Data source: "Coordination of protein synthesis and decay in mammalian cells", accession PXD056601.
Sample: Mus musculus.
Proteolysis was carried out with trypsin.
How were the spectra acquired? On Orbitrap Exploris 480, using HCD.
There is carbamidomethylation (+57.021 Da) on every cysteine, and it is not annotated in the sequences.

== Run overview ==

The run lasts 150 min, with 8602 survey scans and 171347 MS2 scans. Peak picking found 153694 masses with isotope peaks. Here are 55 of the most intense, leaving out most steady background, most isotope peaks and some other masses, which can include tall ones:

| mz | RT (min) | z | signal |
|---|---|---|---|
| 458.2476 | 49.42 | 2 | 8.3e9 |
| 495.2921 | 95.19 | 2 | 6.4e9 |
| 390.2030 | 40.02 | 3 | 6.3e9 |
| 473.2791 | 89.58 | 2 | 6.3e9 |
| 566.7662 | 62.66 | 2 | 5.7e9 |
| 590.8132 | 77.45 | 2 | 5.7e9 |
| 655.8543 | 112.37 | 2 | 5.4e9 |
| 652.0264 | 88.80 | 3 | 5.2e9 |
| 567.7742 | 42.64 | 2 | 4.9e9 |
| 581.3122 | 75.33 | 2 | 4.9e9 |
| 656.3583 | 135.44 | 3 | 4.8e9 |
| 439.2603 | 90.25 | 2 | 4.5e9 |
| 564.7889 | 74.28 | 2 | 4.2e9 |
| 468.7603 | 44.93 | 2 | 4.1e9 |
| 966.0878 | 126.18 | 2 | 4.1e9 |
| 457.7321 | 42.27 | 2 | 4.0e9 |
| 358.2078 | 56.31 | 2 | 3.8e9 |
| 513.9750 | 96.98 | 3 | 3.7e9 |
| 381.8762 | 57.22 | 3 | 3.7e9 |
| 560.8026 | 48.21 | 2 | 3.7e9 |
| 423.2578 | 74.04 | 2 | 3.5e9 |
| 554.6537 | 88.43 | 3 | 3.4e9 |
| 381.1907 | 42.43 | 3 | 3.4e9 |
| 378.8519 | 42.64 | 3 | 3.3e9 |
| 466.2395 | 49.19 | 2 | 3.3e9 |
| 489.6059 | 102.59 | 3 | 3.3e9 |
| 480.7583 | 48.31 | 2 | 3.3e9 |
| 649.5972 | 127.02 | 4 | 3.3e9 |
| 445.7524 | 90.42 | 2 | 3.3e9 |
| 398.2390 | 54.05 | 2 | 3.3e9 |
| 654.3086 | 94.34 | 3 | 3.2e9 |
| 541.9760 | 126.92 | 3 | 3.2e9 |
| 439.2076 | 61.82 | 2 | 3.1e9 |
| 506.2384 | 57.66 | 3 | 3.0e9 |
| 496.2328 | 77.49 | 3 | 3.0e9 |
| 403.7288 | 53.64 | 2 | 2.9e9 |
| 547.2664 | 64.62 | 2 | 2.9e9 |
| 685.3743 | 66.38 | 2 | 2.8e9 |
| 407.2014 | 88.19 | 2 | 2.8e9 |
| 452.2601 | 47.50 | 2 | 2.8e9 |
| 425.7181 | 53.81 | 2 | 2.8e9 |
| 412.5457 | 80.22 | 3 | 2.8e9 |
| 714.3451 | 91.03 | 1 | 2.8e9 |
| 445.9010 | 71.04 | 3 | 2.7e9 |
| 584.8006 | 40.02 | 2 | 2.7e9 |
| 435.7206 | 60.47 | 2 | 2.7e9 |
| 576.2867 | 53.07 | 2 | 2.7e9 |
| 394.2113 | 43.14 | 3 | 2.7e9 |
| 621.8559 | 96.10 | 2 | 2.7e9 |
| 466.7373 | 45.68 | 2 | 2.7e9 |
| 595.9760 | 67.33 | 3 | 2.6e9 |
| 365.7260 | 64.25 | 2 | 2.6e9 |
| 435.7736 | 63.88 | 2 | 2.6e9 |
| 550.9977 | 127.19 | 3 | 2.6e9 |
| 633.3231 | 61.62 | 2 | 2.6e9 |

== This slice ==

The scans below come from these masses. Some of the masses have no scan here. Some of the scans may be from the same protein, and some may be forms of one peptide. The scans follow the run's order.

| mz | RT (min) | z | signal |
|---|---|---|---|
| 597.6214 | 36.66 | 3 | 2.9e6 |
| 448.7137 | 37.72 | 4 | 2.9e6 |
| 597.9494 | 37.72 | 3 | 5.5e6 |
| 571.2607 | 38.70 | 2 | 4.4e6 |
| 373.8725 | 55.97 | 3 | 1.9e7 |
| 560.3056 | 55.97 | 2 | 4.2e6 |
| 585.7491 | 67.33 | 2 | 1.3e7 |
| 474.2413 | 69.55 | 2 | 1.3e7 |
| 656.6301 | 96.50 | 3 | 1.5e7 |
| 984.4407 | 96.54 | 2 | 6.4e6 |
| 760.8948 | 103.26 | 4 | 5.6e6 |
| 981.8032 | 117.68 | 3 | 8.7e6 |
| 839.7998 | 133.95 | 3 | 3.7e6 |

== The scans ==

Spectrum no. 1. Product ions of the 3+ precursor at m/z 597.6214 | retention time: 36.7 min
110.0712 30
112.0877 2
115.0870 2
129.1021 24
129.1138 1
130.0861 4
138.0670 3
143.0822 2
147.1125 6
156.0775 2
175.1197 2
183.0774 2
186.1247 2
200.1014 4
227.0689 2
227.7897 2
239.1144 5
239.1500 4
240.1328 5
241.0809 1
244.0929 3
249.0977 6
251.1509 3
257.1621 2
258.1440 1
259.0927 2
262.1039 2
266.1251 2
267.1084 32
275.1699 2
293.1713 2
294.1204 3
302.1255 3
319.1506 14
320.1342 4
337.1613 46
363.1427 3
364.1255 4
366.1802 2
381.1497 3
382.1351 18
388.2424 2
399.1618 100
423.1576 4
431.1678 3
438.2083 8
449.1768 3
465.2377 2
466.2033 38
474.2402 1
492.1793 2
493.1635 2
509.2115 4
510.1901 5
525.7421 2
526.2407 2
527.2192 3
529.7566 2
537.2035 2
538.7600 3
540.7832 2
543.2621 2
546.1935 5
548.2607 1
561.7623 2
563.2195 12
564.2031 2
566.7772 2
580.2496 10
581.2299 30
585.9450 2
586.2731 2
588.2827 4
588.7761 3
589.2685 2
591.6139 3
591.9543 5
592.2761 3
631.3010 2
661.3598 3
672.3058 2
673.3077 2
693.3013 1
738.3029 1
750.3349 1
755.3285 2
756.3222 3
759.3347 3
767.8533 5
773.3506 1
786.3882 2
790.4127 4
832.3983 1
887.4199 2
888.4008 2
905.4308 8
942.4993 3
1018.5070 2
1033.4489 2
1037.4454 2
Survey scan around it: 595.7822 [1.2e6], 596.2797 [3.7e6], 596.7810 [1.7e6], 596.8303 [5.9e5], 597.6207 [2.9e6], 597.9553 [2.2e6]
Top hit: QKGSEENLDETREQK
Estimated confidence: strong, 90%
Explained peaks: 112.0877: imm. R-NH3, 129.1021: y1-H2O+, 129.1138: imm. R, 130.0861: y1-NH3+, 147.1125: y1+, 239.1500: b2-H2O+, 240.1328: b2-NH3+, 257.1621: b2+, 258.1440: y2-NH3+, 275.1699: y2+, 566.7772: y9++, 591.6139: p-H2O+++, 591.9543: p-NH3+++, 631.3010: y10++, 661.3598: y5+, 750.3349: b13-NH3++, 755.3285: b7-H2O+, 756.3222: b7-NH3+, 759.3347: y13-NH3++, 767.8533: y13++, 773.3506: b7+, 790.4127: y6+, 887.4199: y7-H2O+, 888.4008: y7-NH3+, 905.4308: y7+, 1018.5070: y8+

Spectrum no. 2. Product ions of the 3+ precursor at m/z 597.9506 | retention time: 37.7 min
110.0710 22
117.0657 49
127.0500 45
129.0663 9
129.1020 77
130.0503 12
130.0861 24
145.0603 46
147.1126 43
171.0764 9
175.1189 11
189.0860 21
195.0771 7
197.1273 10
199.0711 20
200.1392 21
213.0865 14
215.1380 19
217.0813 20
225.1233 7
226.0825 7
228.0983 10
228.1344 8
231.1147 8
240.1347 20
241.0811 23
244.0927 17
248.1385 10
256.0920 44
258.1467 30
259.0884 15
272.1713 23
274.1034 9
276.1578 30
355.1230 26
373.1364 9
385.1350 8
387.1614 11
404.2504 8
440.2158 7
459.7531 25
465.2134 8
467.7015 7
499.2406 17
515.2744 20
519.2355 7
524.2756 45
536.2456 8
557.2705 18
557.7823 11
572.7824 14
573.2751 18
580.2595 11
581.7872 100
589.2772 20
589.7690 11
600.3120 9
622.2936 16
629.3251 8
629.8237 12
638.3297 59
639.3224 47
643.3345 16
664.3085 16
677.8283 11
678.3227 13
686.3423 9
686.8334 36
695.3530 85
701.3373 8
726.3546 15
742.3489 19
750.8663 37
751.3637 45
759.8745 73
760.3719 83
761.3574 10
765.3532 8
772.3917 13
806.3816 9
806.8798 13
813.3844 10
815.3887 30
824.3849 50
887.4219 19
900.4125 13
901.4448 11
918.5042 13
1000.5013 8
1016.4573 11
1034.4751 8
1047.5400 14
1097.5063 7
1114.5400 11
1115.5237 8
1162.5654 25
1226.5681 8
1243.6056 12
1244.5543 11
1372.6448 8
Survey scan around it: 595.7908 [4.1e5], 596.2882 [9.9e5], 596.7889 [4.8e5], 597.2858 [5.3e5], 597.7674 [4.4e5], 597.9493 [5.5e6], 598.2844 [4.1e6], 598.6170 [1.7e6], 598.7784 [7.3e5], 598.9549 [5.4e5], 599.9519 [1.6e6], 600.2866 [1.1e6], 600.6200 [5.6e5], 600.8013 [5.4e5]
Top hit: GSEENLDETREQKEK
Estimated confidence: very strong, 99%
Explained peaks: 117.0657: a2+, 127.0500: b2-H2O+, 129.1020: y1-H2O+, 130.0861: y1-NH3+, 145.0603: b2+, 147.1126: y1+, 189.0860: int(SE-CO), 199.0711: int(SE-H2O), 200.1392: int(NL-CO), 217.0813: int(SE), 226.0825: int(EN-H2O), 228.1344: int(NL), 244.0927: int(EN), 256.0920: b3-H2O+, 258.1467: y2-H2O+, 274.1034: b3+, 276.1578: y2+, 355.1230: int(EEN-H2O), 373.1364: int(EEN), 385.1350: b4-H2O+, 404.2504: y3+, 459.7531: y7++, 524.2756: y8++, 572.7824: y9-H2O++, 573.2751: y9-NH3++, 581.7872: y9++, 629.3251: y10-H2O++, 629.8237: y10-H2O++ isotope, 638.3297: y10++, 643.3345: y5-H2O+, 686.3423: y11-H2O++, 686.8334: y11-NH3++, 695.3530: y11++, 750.8663: y12-H2O++, 751.3637: y12-NH3++, 759.8745: y12++, 760.3719: y12++ isotope, 815.3887: y13-H2O++, 824.3849: y13++, 918.5042: y7+, 1047.5400: y8+, 1162.5654: y9+

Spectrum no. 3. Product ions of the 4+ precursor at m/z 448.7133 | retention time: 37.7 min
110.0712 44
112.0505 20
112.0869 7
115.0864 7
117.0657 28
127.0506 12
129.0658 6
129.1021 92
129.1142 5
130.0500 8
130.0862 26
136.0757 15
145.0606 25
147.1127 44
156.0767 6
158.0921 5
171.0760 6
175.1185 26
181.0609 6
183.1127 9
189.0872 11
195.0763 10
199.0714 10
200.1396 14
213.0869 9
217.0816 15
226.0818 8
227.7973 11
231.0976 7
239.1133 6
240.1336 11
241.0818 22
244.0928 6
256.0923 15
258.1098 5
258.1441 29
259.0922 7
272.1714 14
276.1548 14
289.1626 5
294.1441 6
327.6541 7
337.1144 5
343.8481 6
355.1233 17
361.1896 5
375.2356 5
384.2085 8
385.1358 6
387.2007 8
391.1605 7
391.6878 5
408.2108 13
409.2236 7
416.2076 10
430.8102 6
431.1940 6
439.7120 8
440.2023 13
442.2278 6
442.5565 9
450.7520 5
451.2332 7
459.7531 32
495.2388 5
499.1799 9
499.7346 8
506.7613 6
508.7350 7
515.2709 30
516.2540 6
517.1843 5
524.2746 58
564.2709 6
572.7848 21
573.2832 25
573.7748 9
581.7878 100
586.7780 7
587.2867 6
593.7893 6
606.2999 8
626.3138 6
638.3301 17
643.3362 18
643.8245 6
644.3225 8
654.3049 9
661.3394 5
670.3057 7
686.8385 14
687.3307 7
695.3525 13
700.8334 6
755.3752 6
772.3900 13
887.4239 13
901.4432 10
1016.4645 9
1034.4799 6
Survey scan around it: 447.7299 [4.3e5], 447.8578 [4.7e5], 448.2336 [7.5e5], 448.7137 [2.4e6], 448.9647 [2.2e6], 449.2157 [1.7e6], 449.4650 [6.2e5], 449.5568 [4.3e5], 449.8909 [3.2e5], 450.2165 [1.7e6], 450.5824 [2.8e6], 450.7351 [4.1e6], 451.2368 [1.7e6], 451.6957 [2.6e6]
The same neutral mass as scan 2, in a different charge state and at about the same time. Shared peaks include that scan's b2+, y1+, y2+, y7++, y8++, y9++, y10++ and y11++.
Top hit: GSEENLDETREQKEK
Estimated confidence: very strong, 99%
Explained peaks: 112.0869: imm. R-NH3, 117.0657: a2+, 127.0506: b2-H2O+, 129.1021: y1-H2O+, 129.1142: imm. R, 130.0862: y1-NH3+, 145.0606: b2+, 147.1127: y1+, 189.0872: int(SE-CO), 199.0714: int(SE-H2O), 213.0869: int(ET-H2O), 217.0816: int(SE), 226.0818: int(EN-H2O), 231.0976: int(ET), 241.0818: int(EE-H2O), 244.0928: int(EN), 256.0923: b3-H2O+, 258.1098: int(EQ), 258.1441: y2-H2O+, 259.0922: int(EE), 276.1548: y2+, 385.1358: b4-H2O+, 387.2007: int(ETR), 450.7520: y7-H2O++, 459.7531: y7++, 499.1799: b5-H2O+, 515.2709: y8-H2O++, 517.1843: b5+, 524.2746: y8++, 572.7848: y9-H2O++, 573.2832: y9-H2O++ isotope, 581.7878: y9++, 638.3301: y10++, 643.3362: y5-H2O+, 644.3225: y5-NH3+, 686.8385: y11-NH3++, 695.3525: y11++

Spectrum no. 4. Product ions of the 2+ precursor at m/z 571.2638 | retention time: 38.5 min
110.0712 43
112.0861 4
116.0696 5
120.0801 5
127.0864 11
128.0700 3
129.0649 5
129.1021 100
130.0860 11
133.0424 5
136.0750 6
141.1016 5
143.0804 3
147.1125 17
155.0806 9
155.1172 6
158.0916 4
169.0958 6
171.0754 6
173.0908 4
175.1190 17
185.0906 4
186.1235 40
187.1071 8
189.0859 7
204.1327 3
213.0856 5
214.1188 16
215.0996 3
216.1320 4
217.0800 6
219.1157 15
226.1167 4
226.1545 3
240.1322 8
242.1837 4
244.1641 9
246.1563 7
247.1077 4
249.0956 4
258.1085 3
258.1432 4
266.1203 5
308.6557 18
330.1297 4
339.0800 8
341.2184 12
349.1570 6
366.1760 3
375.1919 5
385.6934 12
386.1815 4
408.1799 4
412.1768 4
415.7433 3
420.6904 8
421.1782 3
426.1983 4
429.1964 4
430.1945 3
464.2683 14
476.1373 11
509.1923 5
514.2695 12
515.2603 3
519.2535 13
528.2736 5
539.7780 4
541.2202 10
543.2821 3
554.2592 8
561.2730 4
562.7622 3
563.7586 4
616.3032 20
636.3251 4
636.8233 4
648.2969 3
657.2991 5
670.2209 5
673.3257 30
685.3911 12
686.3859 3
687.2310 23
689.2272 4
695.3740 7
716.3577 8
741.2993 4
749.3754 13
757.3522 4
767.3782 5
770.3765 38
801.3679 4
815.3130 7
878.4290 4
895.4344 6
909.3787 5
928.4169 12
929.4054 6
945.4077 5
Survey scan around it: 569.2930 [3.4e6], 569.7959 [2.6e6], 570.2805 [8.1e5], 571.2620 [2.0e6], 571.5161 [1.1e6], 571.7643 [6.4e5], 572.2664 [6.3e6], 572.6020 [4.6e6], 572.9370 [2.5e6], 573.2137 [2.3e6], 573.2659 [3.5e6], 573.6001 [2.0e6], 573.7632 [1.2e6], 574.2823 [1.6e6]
Top hit: NVLKPNHCC
Estimated confidence: very strong, 98%
Explained peaks: 110.0712: imm. H, 133.0424: imm. C(cam), 186.1235: a2+, 214.1188: b2+, 339.0800: y2+, 476.1373: y3+, 562.7622: p-NH3++, 687.2310: y5+, 815.3130: y6+, 928.4169: y7+

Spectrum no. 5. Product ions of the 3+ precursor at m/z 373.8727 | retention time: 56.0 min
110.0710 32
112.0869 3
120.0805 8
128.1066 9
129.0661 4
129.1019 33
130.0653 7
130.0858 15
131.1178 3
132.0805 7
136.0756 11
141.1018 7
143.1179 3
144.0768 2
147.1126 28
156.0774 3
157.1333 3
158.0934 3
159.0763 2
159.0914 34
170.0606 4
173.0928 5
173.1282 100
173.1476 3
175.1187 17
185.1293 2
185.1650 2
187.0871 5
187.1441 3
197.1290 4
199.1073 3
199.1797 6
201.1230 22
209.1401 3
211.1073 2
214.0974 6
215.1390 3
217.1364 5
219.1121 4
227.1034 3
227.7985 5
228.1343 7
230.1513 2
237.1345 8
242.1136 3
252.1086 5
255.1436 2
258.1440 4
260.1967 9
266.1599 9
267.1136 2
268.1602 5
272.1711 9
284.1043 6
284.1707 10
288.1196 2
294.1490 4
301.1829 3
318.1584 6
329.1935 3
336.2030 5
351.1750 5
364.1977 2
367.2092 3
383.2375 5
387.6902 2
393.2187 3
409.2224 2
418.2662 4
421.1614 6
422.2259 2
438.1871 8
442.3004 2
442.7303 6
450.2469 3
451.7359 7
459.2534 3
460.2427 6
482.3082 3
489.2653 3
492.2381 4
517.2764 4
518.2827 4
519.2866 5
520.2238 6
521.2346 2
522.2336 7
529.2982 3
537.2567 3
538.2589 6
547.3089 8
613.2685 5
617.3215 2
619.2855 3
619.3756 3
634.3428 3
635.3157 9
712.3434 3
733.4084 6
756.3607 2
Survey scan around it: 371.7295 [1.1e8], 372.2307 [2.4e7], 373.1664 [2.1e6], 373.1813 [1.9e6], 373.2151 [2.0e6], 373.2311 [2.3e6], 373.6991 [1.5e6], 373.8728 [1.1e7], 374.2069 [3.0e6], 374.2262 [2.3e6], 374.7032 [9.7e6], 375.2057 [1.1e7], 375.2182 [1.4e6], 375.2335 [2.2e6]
Top hit: SIWNHVVHK
Estimated confidence: very strong, 99%
Explained peaks: 110.0710: imm. H, 129.1019: y1-H2O+, 130.0858: y1-NH3+, 147.1126: y1+, 159.0914: imm. W, 173.1282: a2+, 201.1230: b2+, 266.1599: y2-H2O+, 284.1707: y2+, 336.2030: int(HVV), 351.1750: int(NHV), 367.2092: y6++, 383.2375: y3+, 438.1871: int(WNH), 450.2469: int(NHVV), 451.7359: y7-NH3++, 460.2427: y7++, 482.3082: y4+, 537.2567: int(WNHV), 733.4084: y6+

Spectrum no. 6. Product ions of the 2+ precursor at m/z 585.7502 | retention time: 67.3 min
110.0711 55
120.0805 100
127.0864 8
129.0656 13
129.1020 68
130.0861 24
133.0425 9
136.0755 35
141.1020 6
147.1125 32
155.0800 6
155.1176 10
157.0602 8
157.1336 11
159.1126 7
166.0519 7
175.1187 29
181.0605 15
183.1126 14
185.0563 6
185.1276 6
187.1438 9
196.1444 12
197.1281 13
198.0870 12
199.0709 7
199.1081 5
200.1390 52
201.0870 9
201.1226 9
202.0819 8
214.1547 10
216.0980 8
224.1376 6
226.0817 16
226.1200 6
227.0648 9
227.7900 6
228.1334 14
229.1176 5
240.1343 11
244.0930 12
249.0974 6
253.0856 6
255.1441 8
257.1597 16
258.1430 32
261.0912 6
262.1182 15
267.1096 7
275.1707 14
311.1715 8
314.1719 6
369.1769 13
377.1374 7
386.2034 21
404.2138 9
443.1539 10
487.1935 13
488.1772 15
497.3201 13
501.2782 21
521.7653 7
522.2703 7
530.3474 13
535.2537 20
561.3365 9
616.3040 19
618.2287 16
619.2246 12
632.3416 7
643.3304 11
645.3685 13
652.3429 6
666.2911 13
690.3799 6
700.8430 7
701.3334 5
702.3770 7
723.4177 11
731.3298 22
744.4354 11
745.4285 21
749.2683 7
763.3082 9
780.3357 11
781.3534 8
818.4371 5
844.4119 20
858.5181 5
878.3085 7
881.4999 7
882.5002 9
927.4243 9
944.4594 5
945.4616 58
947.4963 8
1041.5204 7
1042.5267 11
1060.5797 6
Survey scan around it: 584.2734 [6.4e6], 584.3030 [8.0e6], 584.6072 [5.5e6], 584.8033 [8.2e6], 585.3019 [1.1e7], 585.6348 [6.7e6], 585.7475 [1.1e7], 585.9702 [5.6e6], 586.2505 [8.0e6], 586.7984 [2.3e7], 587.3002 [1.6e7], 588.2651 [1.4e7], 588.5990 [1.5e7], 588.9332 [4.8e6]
Top hit: QDFNMMEQK
Estimated confidence: very strong, 99%
Explained peaks: 120.0805: imm. F, 129.1020: y1-H2O+, 130.0861: y1-NH3+, 147.1125: y1+, 216.0980: a2+, 226.0817: b2-H2O+, 227.0648: b2-NH3+, 244.0930: b2+, 257.1597: y2-H2O+, 258.1430: y2-NH3+, 275.1707: y2+, 386.2034: y3-H2O+, 404.2138: y3+, 487.1935: b4-H2O+, 488.1772: b4-NH3+, 535.2537: y4+, 618.2287: b5-H2O+, 666.2911: y5+, 749.2683: b6-H2O+, 763.3082: y6-NH3+, 780.3357: y6+, 878.3085: b7-H2O+
Looks chimeric with: QLLDSGVCHVDKLNR, 3+, precursor 585.30. Ions: 175.1187: y1+, 645.3685: y5+, 744.4354: y6+, 881.4999: y7+, 1041.5204: y8+

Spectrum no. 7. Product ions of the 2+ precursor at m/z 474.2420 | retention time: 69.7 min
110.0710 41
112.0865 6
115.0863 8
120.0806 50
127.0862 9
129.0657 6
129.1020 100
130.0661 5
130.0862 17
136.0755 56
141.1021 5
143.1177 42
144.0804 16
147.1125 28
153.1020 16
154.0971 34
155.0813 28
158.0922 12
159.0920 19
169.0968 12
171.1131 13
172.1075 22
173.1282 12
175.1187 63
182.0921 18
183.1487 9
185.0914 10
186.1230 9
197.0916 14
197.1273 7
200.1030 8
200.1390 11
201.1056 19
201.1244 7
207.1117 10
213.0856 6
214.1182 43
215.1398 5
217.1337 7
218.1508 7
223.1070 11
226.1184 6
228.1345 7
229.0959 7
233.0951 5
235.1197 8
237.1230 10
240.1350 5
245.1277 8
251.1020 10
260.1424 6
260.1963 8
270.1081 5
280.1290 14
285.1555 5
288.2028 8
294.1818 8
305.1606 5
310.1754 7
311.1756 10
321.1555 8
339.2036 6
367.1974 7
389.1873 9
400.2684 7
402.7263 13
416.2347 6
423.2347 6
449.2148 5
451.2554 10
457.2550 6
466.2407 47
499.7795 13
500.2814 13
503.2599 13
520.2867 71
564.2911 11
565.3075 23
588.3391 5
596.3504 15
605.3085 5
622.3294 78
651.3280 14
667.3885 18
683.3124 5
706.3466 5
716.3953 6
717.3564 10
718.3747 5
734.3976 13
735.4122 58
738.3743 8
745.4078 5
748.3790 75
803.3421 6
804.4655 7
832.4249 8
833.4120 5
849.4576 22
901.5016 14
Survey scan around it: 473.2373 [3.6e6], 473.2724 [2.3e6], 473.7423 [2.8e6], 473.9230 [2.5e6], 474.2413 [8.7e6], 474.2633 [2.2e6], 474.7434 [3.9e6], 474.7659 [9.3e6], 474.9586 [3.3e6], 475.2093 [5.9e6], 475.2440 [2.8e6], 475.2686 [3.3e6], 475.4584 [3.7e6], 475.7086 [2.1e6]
Top hit: QAPMPTFR
Estimated confidence: very strong, 99%
Explained peaks: 112.0865: imm. R-NH3, 120.0806: imm. F, 158.0922: y1-NH3+, 172.1075: a2+, 175.1187: y1+, 182.0921: b2-H2O+, 200.1030: b2+, 280.1290: b3-NH3+, 305.1606: y2-NH3+, 423.2347: y3+, 503.2599: y4-NH3+, 520.2867: y4+, 651.3280: y5+, 748.3790: y6+
Looks chimeric with: VNLGVGAYR, 2+, precursor 474.77. Ions: 214.1182: b2+, 466.2407: y4+, 565.3075: y5+, 622.3294: y6+, 735.4122: y7+, 849.4576: y8+

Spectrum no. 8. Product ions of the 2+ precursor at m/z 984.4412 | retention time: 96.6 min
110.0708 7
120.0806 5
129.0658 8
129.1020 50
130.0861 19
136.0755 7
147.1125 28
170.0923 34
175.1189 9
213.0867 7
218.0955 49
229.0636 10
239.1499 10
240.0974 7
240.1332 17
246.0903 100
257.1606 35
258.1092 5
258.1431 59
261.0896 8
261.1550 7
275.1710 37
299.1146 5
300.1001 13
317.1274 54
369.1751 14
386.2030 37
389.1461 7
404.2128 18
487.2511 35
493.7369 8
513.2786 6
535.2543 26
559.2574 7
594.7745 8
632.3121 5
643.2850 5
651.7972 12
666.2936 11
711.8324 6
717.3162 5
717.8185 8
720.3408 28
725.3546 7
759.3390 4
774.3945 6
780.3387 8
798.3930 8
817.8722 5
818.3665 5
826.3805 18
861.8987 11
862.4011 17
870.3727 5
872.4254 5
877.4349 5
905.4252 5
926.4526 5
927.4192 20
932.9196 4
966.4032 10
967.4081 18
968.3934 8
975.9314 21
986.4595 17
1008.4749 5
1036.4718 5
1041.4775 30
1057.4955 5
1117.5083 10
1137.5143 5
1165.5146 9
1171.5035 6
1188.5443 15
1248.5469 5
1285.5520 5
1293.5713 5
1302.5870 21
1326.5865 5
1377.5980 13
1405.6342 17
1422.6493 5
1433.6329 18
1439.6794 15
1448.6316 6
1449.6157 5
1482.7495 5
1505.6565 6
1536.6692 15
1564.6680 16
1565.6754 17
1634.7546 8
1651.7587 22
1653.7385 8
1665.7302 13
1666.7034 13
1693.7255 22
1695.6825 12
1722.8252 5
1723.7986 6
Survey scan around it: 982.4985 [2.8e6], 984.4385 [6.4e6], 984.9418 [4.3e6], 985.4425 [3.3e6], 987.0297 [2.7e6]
Compared with scan 6, the neutral mass is about 797.38 Da heavier. Recurring here: that scan's y1+, y2+, y3+, y4+, y5+ and y6+. Moved by the same mass: scan 6's b2+ to 1041.4775 (b9+ here).
Top hit: NMAPDLRQDFNMMEQK
Estimated confidence: very strong, 99%
Explained peaks: 120.0806: imm. F, 129.1020: y1-H2O+, 130.0861: y1-NH3+, 147.1125: y1+, 213.0867: int(PD), 218.0955: a2+, 229.0636: b2-NH3+, 240.0974: int(EQ-H2O), 246.0903: b2+, 257.1606: y2-H2O+, 258.1092: int(EQ), 258.1431: y2-NH3+, 261.0896: int(ME), 275.1710: y2+, 299.1146: b3-H2O+, 300.1001: b3-NH3+, 317.1274: b3+, 386.2030: y3-H2O+, 389.1461: int(MEQ), 404.2128: y3+, 513.2786: int(DLRQ), 535.2543: y4+, 594.7745: b10++, 643.2850: b11-NH3++, 651.7972: b11++, 666.2936: y5+, 711.8324: y11-NH3++, 717.3162: b12++, 717.8185: b12++ isotope, 720.3408: y11++, 725.3546: int(PDLRQD), 780.3387: y6+, 798.3930: b7+, 817.8722: y13-NH3++, 818.3665: y13-NH3++ isotope, 826.3805: y13++, 861.8987: y14++, 862.4011: y14++ isotope, 926.4526: b8+, 975.9314: p-NH3++, 1041.4775: b9+, 1188.5443: b10+, 1285.5520: b11-NH3+, 1302.5870: b11+, 1326.5865: y10+, 1405.6342: a12+, 1422.6493: y11-NH3+, 1433.6329: b12+, 1439.6794: y11+, 1536.6692: a13+, 1564.6680: b13+, 1565.6754: b13+ isotope, 1651.7587: y13+

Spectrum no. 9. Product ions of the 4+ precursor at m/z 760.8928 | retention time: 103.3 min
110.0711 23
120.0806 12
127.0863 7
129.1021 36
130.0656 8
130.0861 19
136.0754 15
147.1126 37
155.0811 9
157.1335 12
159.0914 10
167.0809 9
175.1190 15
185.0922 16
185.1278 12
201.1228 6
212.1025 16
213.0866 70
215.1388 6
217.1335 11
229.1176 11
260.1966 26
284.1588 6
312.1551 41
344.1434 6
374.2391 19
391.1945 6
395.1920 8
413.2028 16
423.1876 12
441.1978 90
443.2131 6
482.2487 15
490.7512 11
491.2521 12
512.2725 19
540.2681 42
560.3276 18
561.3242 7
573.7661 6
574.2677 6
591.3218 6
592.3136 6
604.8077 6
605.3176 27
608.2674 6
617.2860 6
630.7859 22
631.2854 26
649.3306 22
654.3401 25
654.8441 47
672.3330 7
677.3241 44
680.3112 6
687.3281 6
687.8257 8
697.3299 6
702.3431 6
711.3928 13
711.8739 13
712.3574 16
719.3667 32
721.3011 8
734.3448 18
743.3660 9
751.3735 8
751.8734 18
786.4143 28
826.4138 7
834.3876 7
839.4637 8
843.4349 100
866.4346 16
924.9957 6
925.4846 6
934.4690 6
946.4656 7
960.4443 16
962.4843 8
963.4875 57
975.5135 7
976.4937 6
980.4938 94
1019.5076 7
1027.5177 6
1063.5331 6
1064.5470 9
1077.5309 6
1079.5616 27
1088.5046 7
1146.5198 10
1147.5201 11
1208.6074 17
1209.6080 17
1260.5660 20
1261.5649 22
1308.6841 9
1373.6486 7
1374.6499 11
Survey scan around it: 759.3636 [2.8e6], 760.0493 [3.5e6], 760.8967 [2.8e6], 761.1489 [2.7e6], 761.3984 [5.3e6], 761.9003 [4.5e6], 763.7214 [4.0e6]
Top hit: AIIEKEYQPHVIVSTTGPNPFNTLTDR
Estimated confidence: strong, 90%
Explained peaks: 110.0711: imm. H, 120.0806: imm. F, 136.0754: imm. Y, 157.1335: a2+, 175.1190: y1+, 185.1278: b2+, 391.1945: y3+, 482.2487: y8++, 605.3176: y5+, 654.8441: b11++, 702.3431: y6-NH3+, 711.3928: b12++, 719.3667: y6+, 751.8734: y14-H2O++, 866.4346: y7+, 924.9957: b17-H2O++, 925.4846: b17-NH3++, 946.4656: y8-NH3+, 963.4875: y8+, 975.5135: b8+, 976.4937: y18-NH3++, 1077.5309: y9+, 1079.5616: b20-NH3++, 1209.6080: b10+, 1308.6841: b11+

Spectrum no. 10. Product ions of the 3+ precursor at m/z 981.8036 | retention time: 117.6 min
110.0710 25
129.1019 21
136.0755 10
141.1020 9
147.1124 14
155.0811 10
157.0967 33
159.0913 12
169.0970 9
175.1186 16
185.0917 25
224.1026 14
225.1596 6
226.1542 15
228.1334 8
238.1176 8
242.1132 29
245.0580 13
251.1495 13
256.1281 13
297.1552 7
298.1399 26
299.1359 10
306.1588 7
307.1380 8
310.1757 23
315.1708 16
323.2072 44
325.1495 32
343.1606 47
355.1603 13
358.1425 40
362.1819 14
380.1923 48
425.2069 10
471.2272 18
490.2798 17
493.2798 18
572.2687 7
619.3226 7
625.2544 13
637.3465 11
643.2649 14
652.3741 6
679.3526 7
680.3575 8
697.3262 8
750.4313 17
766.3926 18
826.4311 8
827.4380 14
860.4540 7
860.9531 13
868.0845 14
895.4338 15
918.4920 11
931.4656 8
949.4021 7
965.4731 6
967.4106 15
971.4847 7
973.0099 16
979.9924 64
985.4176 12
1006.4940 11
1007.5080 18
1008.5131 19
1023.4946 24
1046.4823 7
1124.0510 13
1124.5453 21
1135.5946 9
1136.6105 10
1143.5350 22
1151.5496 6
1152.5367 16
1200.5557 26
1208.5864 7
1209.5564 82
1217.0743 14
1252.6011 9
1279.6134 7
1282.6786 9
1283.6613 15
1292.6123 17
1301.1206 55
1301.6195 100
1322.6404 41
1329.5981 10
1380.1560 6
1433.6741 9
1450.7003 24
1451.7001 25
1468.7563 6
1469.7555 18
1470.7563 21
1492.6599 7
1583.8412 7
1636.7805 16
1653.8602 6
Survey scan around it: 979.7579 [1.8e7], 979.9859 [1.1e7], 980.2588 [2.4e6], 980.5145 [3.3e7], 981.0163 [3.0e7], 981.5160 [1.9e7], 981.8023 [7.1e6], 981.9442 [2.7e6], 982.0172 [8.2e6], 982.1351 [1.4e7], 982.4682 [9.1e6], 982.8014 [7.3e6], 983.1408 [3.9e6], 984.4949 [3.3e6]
Top hit: SPGTPAGEGSGSPPKWQIGEQEFEALMR
Estimated confidence: very strong, 99%
Explained peaks: 141.1020: int(PA-CO), 155.0811: int(PG), 157.0967: a2+, 159.0913: imm. W, 169.0970: int(PA), 175.1186: y1+, 185.0917: b2+, 224.1026: b3-H2O+, 226.1542: int(PK), 238.1176: int(PGT-H2O), 242.1132: b3+, 256.1281: int(PGT), 306.1588: y2+, 323.2072: int(PPK), 325.1495: b4-H2O+, 343.1606: b4+, 355.1603: int(PAGE), 490.2798: y4+, 619.3226: y5+, 637.3465: int(PPKWQ), 750.4313: int(PPKWQI), 766.3926: y6+, 895.4338: y7+, 931.4656: y15++, 967.4106: b12-H2O+, 971.4847: y16-NH3++, 979.9924: y16++, 985.4176: b12+, 1023.4946: y8+, 1124.0510: y20++, 1124.5453: y20++ isotope, 1152.5367: y9+, 1209.5564: y10+, 1217.0743: y22++, 1252.6011: y23++, 1292.6123: y24-NH3++, 1301.1206: y24++, 1301.6195: y24++ isotope, 1322.6404: y11+, 1380.1560: y26++, 1433.6741: y12-NH3+, 1450.7003: y12+, 1451.7001: y12+ isotope, 1636.7805: y13+

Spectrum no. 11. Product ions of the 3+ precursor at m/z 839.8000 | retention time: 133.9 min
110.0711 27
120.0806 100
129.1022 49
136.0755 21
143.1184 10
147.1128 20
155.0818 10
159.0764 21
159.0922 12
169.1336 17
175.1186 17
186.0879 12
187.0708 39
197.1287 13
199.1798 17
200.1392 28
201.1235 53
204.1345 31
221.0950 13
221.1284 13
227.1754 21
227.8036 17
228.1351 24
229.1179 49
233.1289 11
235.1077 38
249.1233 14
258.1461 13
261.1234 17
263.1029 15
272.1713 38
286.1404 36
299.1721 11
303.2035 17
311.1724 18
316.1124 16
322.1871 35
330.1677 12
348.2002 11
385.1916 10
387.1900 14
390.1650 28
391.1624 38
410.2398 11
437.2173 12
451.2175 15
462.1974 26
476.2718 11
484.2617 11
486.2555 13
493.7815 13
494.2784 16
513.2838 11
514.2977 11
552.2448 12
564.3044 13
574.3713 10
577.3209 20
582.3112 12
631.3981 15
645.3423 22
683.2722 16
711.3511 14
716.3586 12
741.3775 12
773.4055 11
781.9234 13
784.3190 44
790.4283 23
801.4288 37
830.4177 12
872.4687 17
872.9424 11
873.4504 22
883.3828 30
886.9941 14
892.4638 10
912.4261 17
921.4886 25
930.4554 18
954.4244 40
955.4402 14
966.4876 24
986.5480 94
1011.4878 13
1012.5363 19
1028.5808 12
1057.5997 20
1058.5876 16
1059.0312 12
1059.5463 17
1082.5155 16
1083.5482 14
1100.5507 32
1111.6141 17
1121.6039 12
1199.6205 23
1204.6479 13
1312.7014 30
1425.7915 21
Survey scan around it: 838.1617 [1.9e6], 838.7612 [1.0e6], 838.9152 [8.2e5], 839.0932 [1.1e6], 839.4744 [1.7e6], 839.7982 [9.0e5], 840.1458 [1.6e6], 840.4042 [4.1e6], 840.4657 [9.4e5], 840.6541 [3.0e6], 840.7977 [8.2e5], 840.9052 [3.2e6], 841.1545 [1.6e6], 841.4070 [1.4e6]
Top hit: DFQALGLPLHLLVNNAGVMLEPR
Estimated confidence: strong, 90%
Explained peaks: 110.0711: imm. H, 120.0806: imm. F, 175.1186: y1+, 228.1351: int(AGV), 235.1077: a2+, 263.1029: b2+, 272.1713: y2+, 348.2002: int(PLH), 391.1624: b3+, 462.1974: b4+, 514.2977: y4+, 574.3713: int(PLHLL), 645.3423: y5+, 773.4055: y14-NH3++, 781.9234: y14++, 801.4288: y7+, 872.4687: y8+, 886.9941: y16++, 1028.5808: y19++, 1100.5507: y10+, 1199.6205: y11+, 1312.7014: y12+, 1425.7915: y13+
Looks chimeric with: VETGVLKPGMVVTFAPVNVTTEVK, 3+, precursor 839.13. Ions: 147.1128: y1+, 229.1179: b2+, 330.1677: b3+, 387.1900: b4+, 476.2718: y4+, 486.2555: b5+, 577.3209: y5+, 790.4283: y7+, 986.5480: y9+, 1111.6141: b11+, 1204.6479: y11+

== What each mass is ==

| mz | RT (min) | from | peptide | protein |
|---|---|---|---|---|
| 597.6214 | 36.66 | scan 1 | QKGSEENLDETREQK | Add1 |
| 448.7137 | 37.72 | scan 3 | GSEENLDETREQKEK | Add1 |
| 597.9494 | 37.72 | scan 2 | GSEENLDETREQKEK | Add1 |
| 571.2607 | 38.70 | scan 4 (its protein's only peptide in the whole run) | NVLKPNHCC | Uros (rests on one peptide) |
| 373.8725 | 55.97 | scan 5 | SIWNHVVHK | Fads2 |
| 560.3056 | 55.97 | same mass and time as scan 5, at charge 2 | SIWNHVVHK | Fads2 |
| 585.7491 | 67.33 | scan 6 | QDFNMMEQK | Add1 |
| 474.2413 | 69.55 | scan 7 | QAPMPTFR | Fads2 |
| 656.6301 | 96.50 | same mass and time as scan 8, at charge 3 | NMAPDLRQDFNMMEQK | Add1 |
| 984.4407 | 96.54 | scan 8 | NMAPDLRQDFNMMEQK | Add1 |
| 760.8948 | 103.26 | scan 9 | AIIEKEYQPHVIVSTTGPNPFNTLTDR | Add1 |
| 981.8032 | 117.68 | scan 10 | SPGTPAGEGSGSPPKWQIGEQEFEALMR | Add1 |
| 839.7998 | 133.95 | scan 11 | DFQALGLPLHLLVNNAGVMLEPR | Dhrsx |

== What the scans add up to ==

- Scans 1, 2, 3, 6, 8, 9 and 10: 6 peptides of Alpha-adducin (Add1, Q9QYC0). These scans cover residues 40-55, 355-382, 544-570 and 583-599 of its 735 residues.
- Scans 5 and 7: 2 peptides of Acyl-CoA 6-desaturase (Fads2, Q9Z0R9). These scans cover residues 15-22 and 191-199 of its 444 residues.